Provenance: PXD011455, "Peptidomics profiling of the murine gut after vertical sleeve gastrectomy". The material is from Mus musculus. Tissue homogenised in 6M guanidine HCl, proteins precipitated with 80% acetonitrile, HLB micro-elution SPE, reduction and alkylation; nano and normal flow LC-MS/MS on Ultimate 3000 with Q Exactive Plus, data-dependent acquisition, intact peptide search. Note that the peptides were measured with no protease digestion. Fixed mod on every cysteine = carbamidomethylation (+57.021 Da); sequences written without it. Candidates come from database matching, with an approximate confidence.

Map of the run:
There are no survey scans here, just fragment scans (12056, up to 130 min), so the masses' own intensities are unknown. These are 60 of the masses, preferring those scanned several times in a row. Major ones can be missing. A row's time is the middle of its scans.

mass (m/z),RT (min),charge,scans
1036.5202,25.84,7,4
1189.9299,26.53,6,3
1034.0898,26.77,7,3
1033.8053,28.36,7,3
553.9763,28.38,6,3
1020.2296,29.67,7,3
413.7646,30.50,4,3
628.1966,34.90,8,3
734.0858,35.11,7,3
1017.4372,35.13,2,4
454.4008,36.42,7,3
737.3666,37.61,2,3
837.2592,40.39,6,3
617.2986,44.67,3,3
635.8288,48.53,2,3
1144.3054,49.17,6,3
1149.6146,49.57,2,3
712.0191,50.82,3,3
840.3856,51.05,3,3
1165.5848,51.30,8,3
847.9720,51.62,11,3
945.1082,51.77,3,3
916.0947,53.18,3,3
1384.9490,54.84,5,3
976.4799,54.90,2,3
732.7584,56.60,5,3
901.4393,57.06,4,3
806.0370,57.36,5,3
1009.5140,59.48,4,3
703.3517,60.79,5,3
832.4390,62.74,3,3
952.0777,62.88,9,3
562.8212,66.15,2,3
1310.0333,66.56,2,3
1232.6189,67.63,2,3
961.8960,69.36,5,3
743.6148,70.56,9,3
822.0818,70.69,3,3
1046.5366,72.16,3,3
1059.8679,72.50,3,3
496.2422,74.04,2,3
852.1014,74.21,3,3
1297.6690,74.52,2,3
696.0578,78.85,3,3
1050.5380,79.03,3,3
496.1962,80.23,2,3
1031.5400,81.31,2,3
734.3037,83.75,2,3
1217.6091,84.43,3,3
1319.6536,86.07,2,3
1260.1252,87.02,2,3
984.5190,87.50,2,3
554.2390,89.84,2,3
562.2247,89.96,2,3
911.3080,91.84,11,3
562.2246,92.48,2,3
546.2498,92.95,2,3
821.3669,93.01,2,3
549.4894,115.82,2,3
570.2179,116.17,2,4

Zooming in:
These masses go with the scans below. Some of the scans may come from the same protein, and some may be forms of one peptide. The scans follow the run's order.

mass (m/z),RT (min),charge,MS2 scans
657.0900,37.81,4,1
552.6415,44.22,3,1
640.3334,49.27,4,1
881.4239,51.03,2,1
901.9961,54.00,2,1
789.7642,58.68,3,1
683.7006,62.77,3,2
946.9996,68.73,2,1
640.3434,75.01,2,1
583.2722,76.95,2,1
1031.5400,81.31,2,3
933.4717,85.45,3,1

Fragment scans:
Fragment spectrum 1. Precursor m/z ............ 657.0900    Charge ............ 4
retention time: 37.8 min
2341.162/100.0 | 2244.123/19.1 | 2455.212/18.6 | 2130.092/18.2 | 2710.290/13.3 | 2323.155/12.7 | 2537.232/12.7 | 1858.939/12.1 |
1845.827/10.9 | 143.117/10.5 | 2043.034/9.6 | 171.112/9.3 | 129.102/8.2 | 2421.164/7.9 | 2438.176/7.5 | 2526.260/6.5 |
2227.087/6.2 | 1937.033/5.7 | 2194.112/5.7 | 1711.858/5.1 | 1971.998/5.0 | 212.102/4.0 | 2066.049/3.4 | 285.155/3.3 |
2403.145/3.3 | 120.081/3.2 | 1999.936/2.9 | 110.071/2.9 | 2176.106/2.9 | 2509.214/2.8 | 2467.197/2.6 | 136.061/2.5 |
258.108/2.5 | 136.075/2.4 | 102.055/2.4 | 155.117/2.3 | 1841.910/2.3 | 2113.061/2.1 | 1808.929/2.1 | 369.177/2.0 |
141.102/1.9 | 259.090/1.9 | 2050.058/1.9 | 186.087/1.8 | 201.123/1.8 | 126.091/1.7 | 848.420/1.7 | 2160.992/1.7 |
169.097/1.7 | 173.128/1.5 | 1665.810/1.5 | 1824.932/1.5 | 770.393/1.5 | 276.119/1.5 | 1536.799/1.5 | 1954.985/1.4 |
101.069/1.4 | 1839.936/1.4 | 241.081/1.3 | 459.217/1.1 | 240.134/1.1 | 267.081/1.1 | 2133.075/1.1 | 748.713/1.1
Candidates:
1) VANPNSAIFGGARPREEVVQKEQE	highly likely
Peak labels: y2+ (276.119) | y15+ (1711.858) | y16+ (1858.939) | y17+ (1971.998) | y18+ (2043.034) | y19+ (2130.092) | y20+ (2244.123) | y20+++ (748.713) | y21+ (2341.162) | y22+ (2455.212) | y23+ (2526.260) | b2+ (171.112) | b3+ (285.155) | y2-H2O+ (258.108) | y2-NH3+ (259.090) | y16-NH3+ (1841.910) | y17-NH3+ (1954.985) | y19-NH3+ (2113.061) | y20-NH3+ (2227.087) | y21-H2O+ (2323.155) | y22-NH3+ (2438.176) | y23-NH3+ (2509.214) | a2+ (143.117) | internal AN (186.087) | internal NP (212.102) | Imm-Q (101.069) | Imm-E (102.055) | Imm-F (120.081)

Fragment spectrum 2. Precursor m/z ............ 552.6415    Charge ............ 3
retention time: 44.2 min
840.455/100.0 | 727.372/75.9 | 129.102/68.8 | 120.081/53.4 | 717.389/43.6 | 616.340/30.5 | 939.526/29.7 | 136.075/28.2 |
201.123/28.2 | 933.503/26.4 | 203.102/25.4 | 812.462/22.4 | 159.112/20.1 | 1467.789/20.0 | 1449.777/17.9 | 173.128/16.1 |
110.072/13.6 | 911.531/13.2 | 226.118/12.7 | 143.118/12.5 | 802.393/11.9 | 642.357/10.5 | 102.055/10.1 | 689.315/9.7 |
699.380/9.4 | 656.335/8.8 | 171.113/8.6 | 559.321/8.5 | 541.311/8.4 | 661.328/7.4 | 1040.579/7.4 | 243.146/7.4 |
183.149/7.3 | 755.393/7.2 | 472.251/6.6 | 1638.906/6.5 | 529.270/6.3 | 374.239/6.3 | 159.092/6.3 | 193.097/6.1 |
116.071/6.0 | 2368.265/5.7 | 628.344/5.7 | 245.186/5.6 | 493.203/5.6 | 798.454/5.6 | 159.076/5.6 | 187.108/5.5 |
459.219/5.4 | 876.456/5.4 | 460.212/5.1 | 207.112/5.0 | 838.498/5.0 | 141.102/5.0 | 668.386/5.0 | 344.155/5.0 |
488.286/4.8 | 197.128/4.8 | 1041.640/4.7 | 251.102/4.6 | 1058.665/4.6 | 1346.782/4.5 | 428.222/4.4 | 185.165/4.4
Candidates:
1) (ac)-SSSRPVALVTGANKGIG	almost certain
Peak labels: y4+ (374.239) | y5+ (488.286) | y6+ (559.321) | y7+ (616.340) | y8+ (717.389) | b4+ (460.212) | b6+ (656.335) | b7+ (727.372) | b8+ (840.455) | b9+ (939.526) | b10+ (1040.579) | b15+ (1467.789) | y2-H2O+ (171.113) | y8-H2O+ (699.380) | y9-H2O+ (798.454) | y10-H2O+ (911.531) | y14-NH3++ (668.386) | b15-H2O+ (1449.777) | a1+ (102.055) | a6+ (628.344) | a8+ (812.462) | internal TG (159.076) | internal VT-CO (173.128) | internal PV (197.128) | internal VT (201.123) | internal NK (243.146) | internal TGAN (344.155) | internal SSRP (428.222)

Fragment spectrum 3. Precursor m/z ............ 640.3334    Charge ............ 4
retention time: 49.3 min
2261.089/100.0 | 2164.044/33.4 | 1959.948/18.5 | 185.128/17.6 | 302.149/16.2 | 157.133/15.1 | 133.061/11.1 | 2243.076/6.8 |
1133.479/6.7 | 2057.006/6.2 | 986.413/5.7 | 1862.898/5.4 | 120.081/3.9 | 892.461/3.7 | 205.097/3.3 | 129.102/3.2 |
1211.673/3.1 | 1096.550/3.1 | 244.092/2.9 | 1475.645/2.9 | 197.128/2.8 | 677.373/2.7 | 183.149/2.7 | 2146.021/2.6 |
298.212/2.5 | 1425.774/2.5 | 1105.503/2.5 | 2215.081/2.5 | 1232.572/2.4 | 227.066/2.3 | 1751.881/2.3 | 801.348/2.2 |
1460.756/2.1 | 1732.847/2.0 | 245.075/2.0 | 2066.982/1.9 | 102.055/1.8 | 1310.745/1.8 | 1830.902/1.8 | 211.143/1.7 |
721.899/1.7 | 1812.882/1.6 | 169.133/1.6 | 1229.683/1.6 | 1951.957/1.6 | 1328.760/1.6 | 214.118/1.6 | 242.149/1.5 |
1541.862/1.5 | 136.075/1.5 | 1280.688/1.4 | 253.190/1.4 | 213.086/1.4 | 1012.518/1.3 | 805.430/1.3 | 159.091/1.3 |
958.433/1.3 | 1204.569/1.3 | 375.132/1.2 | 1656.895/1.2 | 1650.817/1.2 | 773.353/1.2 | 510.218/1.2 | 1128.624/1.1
Candidates:
1) ALLPPDAEGPHGQFVQDKKVEPW	highly likely
Peak labels: y1+ (205.097) | y2+ (302.149) | y12+ (1460.756) | y15+ (1751.881) | y17+ (1951.957) | y18+ (2066.982) | y19+ (2164.044) | y20+ (2261.089) | b2+ (185.128) | b3+ (298.212) | y8-NH3+ (1012.518) | y16-H2O+ (1862.898) | y19-H2O+ (2146.021) | y20-H2O+ (2243.076) | a2+ (157.133) | internal LP-CO (183.149) | internal LP (211.143) | internal PD (213.086) | internal QD (244.092) | internal PPDAE (510.218) | Imm-E (102.055) | Imm-F (120.081) | Imm-W (159.091)

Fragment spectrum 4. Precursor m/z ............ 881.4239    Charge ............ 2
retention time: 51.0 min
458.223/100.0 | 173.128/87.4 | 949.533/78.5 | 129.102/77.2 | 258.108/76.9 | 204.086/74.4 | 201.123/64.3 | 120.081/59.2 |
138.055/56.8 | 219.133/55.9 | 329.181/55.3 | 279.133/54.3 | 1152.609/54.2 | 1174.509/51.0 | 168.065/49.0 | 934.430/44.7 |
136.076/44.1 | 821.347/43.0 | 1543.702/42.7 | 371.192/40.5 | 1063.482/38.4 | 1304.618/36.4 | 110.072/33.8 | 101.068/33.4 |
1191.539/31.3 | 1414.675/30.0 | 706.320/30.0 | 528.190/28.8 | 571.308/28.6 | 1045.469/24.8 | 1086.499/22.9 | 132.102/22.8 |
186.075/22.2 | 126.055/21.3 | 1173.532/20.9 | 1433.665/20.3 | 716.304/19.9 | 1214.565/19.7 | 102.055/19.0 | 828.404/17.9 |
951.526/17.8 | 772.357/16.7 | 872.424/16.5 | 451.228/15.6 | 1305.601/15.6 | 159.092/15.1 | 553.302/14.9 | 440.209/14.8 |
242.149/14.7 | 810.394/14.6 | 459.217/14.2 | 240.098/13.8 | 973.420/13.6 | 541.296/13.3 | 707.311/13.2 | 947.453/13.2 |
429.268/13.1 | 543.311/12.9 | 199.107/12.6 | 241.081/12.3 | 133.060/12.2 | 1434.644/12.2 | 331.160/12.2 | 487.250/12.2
Candidates:
1) SIQEIQELDKDDESL	almost certain
Peak labels: y1+ (132.102) | y2+ (219.133) | y6+ (706.320) | y7+ (821.347) | y8+ (934.430) | y9+ (1063.482) | y10+ (1191.539) | y11+ (1304.618) | y12+ (1433.665) | b2+ (201.123) | b3+ (329.181) | b4+ (458.223) | b5+ (571.308) | b7+ (828.404) | b12+ (1414.675) | b13+ (1543.702) | b13++ (772.357) | y9-H2O+ (1045.469) | y10-H2O+ (1173.532) | y10-NH3+ (1174.509) | b4-H2O+ (440.209) | b5-H2O+ (553.302) | b7-H2O+ (810.394) | a2+ (173.128) | a5+ (543.311) | precursor-H2O++ (872.424) | internal QE-H2O (240.098) | internal IQ (242.149) | internal QE (258.108) | internal IQE (371.192) | Imm-E (102.055)

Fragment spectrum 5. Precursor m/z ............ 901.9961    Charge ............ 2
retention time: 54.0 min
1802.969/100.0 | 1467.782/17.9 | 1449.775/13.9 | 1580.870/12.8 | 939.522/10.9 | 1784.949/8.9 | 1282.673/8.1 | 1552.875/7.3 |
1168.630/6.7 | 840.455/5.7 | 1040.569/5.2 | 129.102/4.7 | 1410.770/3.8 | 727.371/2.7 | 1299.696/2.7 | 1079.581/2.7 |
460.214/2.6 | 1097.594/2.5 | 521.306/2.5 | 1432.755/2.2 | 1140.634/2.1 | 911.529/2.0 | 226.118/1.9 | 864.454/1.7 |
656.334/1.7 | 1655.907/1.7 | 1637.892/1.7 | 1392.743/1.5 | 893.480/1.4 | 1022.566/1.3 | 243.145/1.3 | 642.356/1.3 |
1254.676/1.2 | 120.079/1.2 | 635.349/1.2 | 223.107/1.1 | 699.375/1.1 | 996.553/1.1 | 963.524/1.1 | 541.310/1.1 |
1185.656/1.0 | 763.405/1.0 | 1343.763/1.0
Against scan 2, the neutral mass is about 147.07 Da heavier. Recurring here: that scan's b4+, b6+, b7+, b8+, b9+, b10+ and b15+. Moved by the same mass: that scan's y4+ to 521.306 (y5+ here), y5+ to 635.349 (y6+ here), y7+ to 763.405 (y8+ here), y8+ to 864.454 (y9+ here).
Candidates:
1) (ac)-SSSRPVALVTGANKGIGF	almost certain
Peak labels: y2+ (223.107) | y5+ (521.306) | y6+ (635.349) | y8+ (763.405) | y9+ (864.454) | y10+ (963.524) | y14+ (1343.763) | b4+ (460.214) | b6+ (656.334) | b7+ (727.371) | b8+ (840.455) | b9+ (939.522) | b10+ (1040.569) | b11+ (1097.594) | b12+ (1168.630) | b13+ (1282.673) | b14+ (1410.770) | b15+ (1467.782) | b16+ (1580.870) | b17+ (1637.892) | y17-H2O+ (1655.907) | b10-H2O+ (1022.566) | b11-H2O+ (1079.581) | b14-H2O+ (1392.743) | b15-H2O+ (1449.775) | a7+ (699.375) | a9+ (911.529) | a12+ (1140.634) | a13+ (1254.676) | a16+ (1552.875) | precursor-NH3++ (893.480) | precursor+ (1802.969) | internal NK (243.145) | Imm-F (120.079)

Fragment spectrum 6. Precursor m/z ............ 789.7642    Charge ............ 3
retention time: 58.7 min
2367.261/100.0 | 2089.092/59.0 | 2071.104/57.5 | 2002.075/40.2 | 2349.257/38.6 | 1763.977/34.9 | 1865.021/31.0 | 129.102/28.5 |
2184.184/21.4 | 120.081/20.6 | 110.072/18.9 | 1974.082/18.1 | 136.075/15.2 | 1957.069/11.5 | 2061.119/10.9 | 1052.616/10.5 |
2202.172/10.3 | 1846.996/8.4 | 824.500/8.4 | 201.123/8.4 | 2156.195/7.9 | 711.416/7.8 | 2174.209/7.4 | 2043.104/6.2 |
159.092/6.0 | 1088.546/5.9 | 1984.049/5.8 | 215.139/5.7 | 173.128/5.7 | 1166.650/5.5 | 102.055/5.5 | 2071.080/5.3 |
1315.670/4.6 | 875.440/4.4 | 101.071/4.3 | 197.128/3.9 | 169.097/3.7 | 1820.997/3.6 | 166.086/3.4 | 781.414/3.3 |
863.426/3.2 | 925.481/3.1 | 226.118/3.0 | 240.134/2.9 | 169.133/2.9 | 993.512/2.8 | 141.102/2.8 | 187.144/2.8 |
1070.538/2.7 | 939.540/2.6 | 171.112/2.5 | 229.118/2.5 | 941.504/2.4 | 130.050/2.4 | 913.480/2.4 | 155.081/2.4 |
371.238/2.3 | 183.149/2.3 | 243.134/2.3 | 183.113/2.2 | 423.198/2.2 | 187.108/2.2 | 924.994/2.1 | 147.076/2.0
Candidates:
1) SGPRTLVLLDNLNVRDTHSLF	almost certain
Peak labels: y1+ (166.086) | y7+ (875.440) | y9+ (1088.546) | y11+ (1315.670) | b7+ (711.416) | b8+ (824.500) | b10+ (1052.616) | b11+ (1166.650) | b16+ (1763.977) | b17+ (1865.021) | b18+ (2002.075) | b19+ (2089.092) | b20+ (2202.172) | y9-H2O+ (1070.538) | b17-H2O+ (1846.996) | b18-H2O+ (1984.049) | b19-H2O+ (2071.104) | b20-H2O+ (2184.184) | a18+ (1974.082) | a19+ (2061.119) | a20+ (2174.209) | precursor+ (2367.261) | internal GP (155.081) | internal SL-CO (173.128) | internal SL-H2O (183.113) | internal TL-CO (187.144) | internal TL-H2O (197.128) | internal SL (201.123) | internal TL (215.139) | internal LD (229.118) | internal RTL (371.238) | Imm-H (110.072) | Imm-F (120.081)

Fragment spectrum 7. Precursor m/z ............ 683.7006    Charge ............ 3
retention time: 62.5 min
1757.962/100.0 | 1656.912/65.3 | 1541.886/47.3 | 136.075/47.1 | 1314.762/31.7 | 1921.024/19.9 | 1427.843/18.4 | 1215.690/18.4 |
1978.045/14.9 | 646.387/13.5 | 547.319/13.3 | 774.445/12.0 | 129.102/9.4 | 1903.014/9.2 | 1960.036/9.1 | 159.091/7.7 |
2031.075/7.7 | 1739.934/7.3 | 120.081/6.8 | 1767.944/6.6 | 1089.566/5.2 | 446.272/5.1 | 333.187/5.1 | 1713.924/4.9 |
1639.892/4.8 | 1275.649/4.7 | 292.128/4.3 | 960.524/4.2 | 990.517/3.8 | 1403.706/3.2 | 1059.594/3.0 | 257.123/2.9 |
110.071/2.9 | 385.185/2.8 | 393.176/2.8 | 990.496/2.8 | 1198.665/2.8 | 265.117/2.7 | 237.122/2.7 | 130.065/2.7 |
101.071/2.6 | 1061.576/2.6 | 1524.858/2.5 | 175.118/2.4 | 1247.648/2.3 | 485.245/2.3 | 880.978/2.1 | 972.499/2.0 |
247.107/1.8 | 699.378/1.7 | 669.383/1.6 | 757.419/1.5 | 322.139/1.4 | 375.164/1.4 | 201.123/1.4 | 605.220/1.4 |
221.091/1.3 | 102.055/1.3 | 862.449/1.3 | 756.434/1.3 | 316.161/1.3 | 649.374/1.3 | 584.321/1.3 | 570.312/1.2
Candidates:
1) AGYTDNLVRVWQVTIGTR	almost certain
Peak labels: y1+ (175.118) | y3+ (333.187) | y4+ (446.272) | y5+ (547.319) | y6+ (646.387) | y7+ (774.445) | y8+ (960.524) | y9+ (1059.594) | y10+ (1215.690) | y11+ (1314.762) | y12+ (1427.843) | y13+ (1541.886) | y14+ (1656.912) | y15+ (1757.962) | y16+ (1921.024) | y17+ (1978.045) | b3+ (292.128) | b4+ (393.176) | b9+ (990.496) | b10+ (1089.566) | b11+ (1275.649) | b12+ (1403.706) | y3-NH3+ (316.161) | y7-H2O+ (756.434) | y7-NH3+ (757.419) | y10-NH3+ (1198.665) | y11-NH3++ (649.374) | y13-NH3+ (1524.858) | y14-NH3+ (1639.892) | y16-H2O+ (1903.014) | y17-H2O+ (1960.036) | b4-H2O+ (375.164) | b6-NH3+ (605.220) | a2+ (101.071) | a10+ (1061.576) | a11+ (1247.648) | internal VT (201.123) | internal GY (221.091) | internal YT-CO (237.122) | internal YT-H2O (247.107) | internal YT (265.117) | internal GYT (322.139) | internal RVWQ (570.312) | Imm-Y (136.075) | Imm-W (159.091)

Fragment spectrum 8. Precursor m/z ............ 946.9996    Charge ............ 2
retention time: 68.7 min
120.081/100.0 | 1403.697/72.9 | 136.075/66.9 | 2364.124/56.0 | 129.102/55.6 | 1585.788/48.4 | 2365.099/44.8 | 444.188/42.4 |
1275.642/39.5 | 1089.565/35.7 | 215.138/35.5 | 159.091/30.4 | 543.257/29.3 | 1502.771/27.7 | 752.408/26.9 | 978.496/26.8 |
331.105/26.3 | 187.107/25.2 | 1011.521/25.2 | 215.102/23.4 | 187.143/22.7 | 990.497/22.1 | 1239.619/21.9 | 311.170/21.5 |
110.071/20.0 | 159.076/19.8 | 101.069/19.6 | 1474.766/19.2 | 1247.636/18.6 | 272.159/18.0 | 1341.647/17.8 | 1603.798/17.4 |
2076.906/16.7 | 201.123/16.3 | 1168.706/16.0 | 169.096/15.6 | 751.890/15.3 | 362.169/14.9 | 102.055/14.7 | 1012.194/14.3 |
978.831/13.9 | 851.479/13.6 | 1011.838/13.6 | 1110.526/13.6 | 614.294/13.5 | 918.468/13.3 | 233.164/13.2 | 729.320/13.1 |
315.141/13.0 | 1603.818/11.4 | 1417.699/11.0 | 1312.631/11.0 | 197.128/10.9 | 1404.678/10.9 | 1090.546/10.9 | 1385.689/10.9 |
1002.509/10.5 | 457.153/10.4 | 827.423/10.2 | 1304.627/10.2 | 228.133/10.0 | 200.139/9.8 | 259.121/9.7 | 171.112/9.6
Compared with scan 7, the neutral mass is about 156.10 Da lighter. Recurring here: scan 7's b9+, b10+, b11+ and b12+.
Candidates:
1) AGYTDNLVRVWQVTIGT	highly likely
Peak labels: b9+ (990.497) | b10+ (1089.565) | b11+ (1275.642) | b12+ (1403.697) | b13+ (1502.771) | b13++ (751.890) | b14+ (1603.818) | y1-H2O+ (102.055) | y2-H2O+ (159.076) | y3-H2O+ (272.159) | b12-H2O+ (1385.689) | a2+ (101.069) | a13+ (1474.766) | Imm-Y (136.075) | Imm-W (159.091)

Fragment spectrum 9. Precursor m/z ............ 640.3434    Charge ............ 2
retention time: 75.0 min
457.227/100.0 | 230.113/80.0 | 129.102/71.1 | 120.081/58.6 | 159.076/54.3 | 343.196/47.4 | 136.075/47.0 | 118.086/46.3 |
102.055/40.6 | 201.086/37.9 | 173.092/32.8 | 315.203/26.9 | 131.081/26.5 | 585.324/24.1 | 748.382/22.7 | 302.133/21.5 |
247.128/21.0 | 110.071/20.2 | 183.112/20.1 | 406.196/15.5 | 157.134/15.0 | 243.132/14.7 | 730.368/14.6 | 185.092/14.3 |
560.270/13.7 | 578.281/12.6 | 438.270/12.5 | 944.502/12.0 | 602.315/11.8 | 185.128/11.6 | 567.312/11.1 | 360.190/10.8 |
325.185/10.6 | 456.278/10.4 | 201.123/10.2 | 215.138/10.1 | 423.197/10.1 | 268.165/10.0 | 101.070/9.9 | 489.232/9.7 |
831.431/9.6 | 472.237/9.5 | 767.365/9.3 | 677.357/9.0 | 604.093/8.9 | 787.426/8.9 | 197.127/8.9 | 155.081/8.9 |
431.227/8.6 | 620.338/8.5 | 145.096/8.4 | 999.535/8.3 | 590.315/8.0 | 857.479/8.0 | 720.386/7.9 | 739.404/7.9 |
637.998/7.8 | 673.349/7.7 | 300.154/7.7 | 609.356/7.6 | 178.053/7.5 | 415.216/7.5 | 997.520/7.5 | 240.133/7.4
Candidates:
1) SAAILEYLTAEV	almost certain
Peak labels: y1+ (118.086) | y2+ (247.128) | b2+ (159.076) | b3+ (230.113) | b4+ (343.196) | b5+ (456.278) | b6+ (585.324) | b7+ (748.382) | y3-H2O+ (300.154) | y6-H2O+ (677.357) | b4-H2O+ (325.185) | b5-H2O+ (438.270) | b6-H2O+ (567.312) | b7-H2O+ (730.368) | b9-H2O+ (944.502) | a2+ (131.081) | a4+ (315.203) | a7+ (720.386) | internal TAE (302.133) | internal LEY (406.196) | internal LTAE (415.216) | Imm-E (102.055) | Imm-Y (136.075)

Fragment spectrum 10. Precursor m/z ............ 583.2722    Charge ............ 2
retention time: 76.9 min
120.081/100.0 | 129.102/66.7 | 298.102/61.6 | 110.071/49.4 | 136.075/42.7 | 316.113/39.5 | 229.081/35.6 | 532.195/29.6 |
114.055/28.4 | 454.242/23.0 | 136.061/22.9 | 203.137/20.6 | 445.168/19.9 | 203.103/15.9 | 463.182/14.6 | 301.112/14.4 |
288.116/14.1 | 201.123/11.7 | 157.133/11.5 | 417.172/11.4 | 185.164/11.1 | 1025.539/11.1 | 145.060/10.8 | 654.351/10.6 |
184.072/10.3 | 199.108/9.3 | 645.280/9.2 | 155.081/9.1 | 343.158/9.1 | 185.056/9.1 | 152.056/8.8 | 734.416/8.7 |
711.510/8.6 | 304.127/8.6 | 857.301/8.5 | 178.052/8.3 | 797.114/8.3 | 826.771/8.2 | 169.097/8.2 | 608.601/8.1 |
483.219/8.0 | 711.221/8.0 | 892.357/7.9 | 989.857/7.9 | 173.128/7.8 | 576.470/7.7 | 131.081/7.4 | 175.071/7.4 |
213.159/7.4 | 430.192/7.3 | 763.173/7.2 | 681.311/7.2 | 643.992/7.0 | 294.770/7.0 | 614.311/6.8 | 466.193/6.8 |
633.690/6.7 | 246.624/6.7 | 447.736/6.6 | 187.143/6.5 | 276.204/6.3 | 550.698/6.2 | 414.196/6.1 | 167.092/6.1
Candidates:
1) (ac)-ADSFSLNDALA	highly likely
Peak labels: y2+ (203.137) | b1+ (114.055) | b2+ (229.081) | b3+ (316.113) | b4+ (463.182) | b8+ (892.357) | b3-H2O+ (298.102) | b4-H2O+ (445.168) | b5-H2O+ (532.195) | b6-H2O+ (645.280) | a3+ (288.116) | internal NDA (301.112) | internal LND (343.158) | internal LNDA (414.196) | internal SLND (430.192) | Imm-F (120.081)

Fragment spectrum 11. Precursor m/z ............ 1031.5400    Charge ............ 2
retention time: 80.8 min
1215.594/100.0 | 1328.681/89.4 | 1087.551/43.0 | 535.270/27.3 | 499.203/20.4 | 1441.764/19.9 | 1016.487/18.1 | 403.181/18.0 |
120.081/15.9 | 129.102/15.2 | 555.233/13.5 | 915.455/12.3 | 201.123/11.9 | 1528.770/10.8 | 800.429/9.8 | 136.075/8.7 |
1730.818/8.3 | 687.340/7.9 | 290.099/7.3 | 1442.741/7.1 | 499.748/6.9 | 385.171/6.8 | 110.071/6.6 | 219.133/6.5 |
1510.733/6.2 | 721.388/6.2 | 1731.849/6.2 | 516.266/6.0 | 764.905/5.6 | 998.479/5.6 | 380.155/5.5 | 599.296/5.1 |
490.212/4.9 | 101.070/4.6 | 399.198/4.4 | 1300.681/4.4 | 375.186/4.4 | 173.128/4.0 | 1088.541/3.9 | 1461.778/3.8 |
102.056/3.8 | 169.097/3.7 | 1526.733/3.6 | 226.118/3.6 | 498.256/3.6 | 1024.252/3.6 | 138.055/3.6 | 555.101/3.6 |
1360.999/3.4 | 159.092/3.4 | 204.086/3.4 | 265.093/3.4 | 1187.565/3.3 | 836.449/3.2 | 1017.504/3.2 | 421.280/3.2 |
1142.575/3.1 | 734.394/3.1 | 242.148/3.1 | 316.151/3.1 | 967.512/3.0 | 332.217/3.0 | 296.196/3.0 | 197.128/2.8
Candidates:
1) (ac)-AEHPPLLDTAQILSSDISL	almost certain
Peak labels: y2+ (219.133) | y3+ (332.217) | y7+ (734.394) | b3+ (380.155) | b6+ (687.340) | b7+ (800.429) | b8+ (915.455) | b10+ (1087.551) | b11+ (1215.594) | b12+ (1328.681) | b13+ (1441.764) | b13++ (721.388) | b14++ (764.905) | y2-H2O+ (201.123) | y5-H2O+ (516.266) | b9-H2O+ (998.479) | b9-H2O++ (499.748) | b10-H2O++ (535.270) | b11-H2O++ (599.296) | a12+ (1300.681) | internal QI (242.148) | internal SSD (290.099) | internal SDI (316.151) | internal LSSD (403.181) | internal PPLL (421.280) | Imm-Q (101.070) | Imm-E (102.056) | Imm-H (110.071)

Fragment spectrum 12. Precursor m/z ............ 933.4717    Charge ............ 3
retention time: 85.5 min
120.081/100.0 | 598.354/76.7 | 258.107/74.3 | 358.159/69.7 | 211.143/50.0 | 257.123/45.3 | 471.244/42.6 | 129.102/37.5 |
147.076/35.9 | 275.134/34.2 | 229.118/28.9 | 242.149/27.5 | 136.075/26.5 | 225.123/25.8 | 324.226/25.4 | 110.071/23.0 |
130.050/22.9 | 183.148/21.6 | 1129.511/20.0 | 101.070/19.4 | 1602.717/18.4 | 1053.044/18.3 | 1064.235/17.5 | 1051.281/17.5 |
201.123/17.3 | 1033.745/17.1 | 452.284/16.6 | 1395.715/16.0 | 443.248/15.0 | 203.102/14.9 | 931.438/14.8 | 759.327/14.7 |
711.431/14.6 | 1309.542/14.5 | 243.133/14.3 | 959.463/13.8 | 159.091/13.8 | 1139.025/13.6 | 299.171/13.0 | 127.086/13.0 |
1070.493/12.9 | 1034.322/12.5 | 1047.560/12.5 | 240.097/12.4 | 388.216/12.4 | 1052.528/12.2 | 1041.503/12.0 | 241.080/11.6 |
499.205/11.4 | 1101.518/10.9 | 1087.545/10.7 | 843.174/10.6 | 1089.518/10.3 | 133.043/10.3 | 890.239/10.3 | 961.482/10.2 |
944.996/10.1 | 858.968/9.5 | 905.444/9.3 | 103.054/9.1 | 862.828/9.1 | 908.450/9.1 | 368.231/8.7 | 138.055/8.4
Candidates:
1) (ac)-SLDIQCEQLSDARWTELLPLIQQ	almost certain
Peak labels: y1+ (147.076) | y2+ (275.134) | y3+ (388.216) | y5+ (598.354) | y6+ (711.431) | b1+ (130.050) | b2+ (243.133) | b3+ (358.159) | b4+ (471.244) | b6+ (759.327) | b9+ (1129.511) | y2-H2O+ (257.123) | y2-NH3+ (258.107) | b2-H2O+ (225.123) | a4+ (443.248) | a9+ (1101.518) | internal LLP (324.226) | internal PLIQ (452.284) | Imm-Q (101.070) | Imm-C(cam) (133.043) | Imm-W (159.091)

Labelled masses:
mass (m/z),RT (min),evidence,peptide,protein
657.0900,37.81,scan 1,VANPNSAIFGGARPREEVVQKEQE,Eif4h
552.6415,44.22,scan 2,(ac)-SSSRPVALVTGANKGIG,Cbr1
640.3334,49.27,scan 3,ALLPPDAEGPHGQFVQDKKVEPW,Cbr1
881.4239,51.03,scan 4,SIQEIQELDKDDESL,Arhgdia
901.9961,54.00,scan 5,(ac)-SSSRPVALVTGANKGIGF,Cbr1
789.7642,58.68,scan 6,SGPRTLVLLDNLNVRDTHSLF,Ddost
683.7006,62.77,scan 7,AGYTDNLVRVWQVTIGTR,Rack1
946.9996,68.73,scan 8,AGYTDNLVRVWQVTIGT,Rack1
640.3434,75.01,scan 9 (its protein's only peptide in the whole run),SAAILEYLTAEV,H2az1 (or a close relative) (rests on one peptide)
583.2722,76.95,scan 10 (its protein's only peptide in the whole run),(ac)-ADSFSLNDALA,Lgals3 (rests on one peptide)
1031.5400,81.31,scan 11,(ac)-AEHPPLLDTAQILSSDISL,Fndc3a
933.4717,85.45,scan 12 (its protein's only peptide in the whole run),(ac)-SLDIQCEQLSDARWTELLPLIQQ,Rnh1 (rests on one peptide)

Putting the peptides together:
- Scans 2, 3 and 5: 3 peptides of Carbonyl reductase [NADPH] 1 (Cbr1, P48758). These scans cover residues 2-19 and 255-277 of its 277 residues.
- Scans 7 and 8: 2 peptides of Small ribosomal subunit protein RACK1 (Rack1, P68040). These scans cover residues 300-317 of its 317 residues.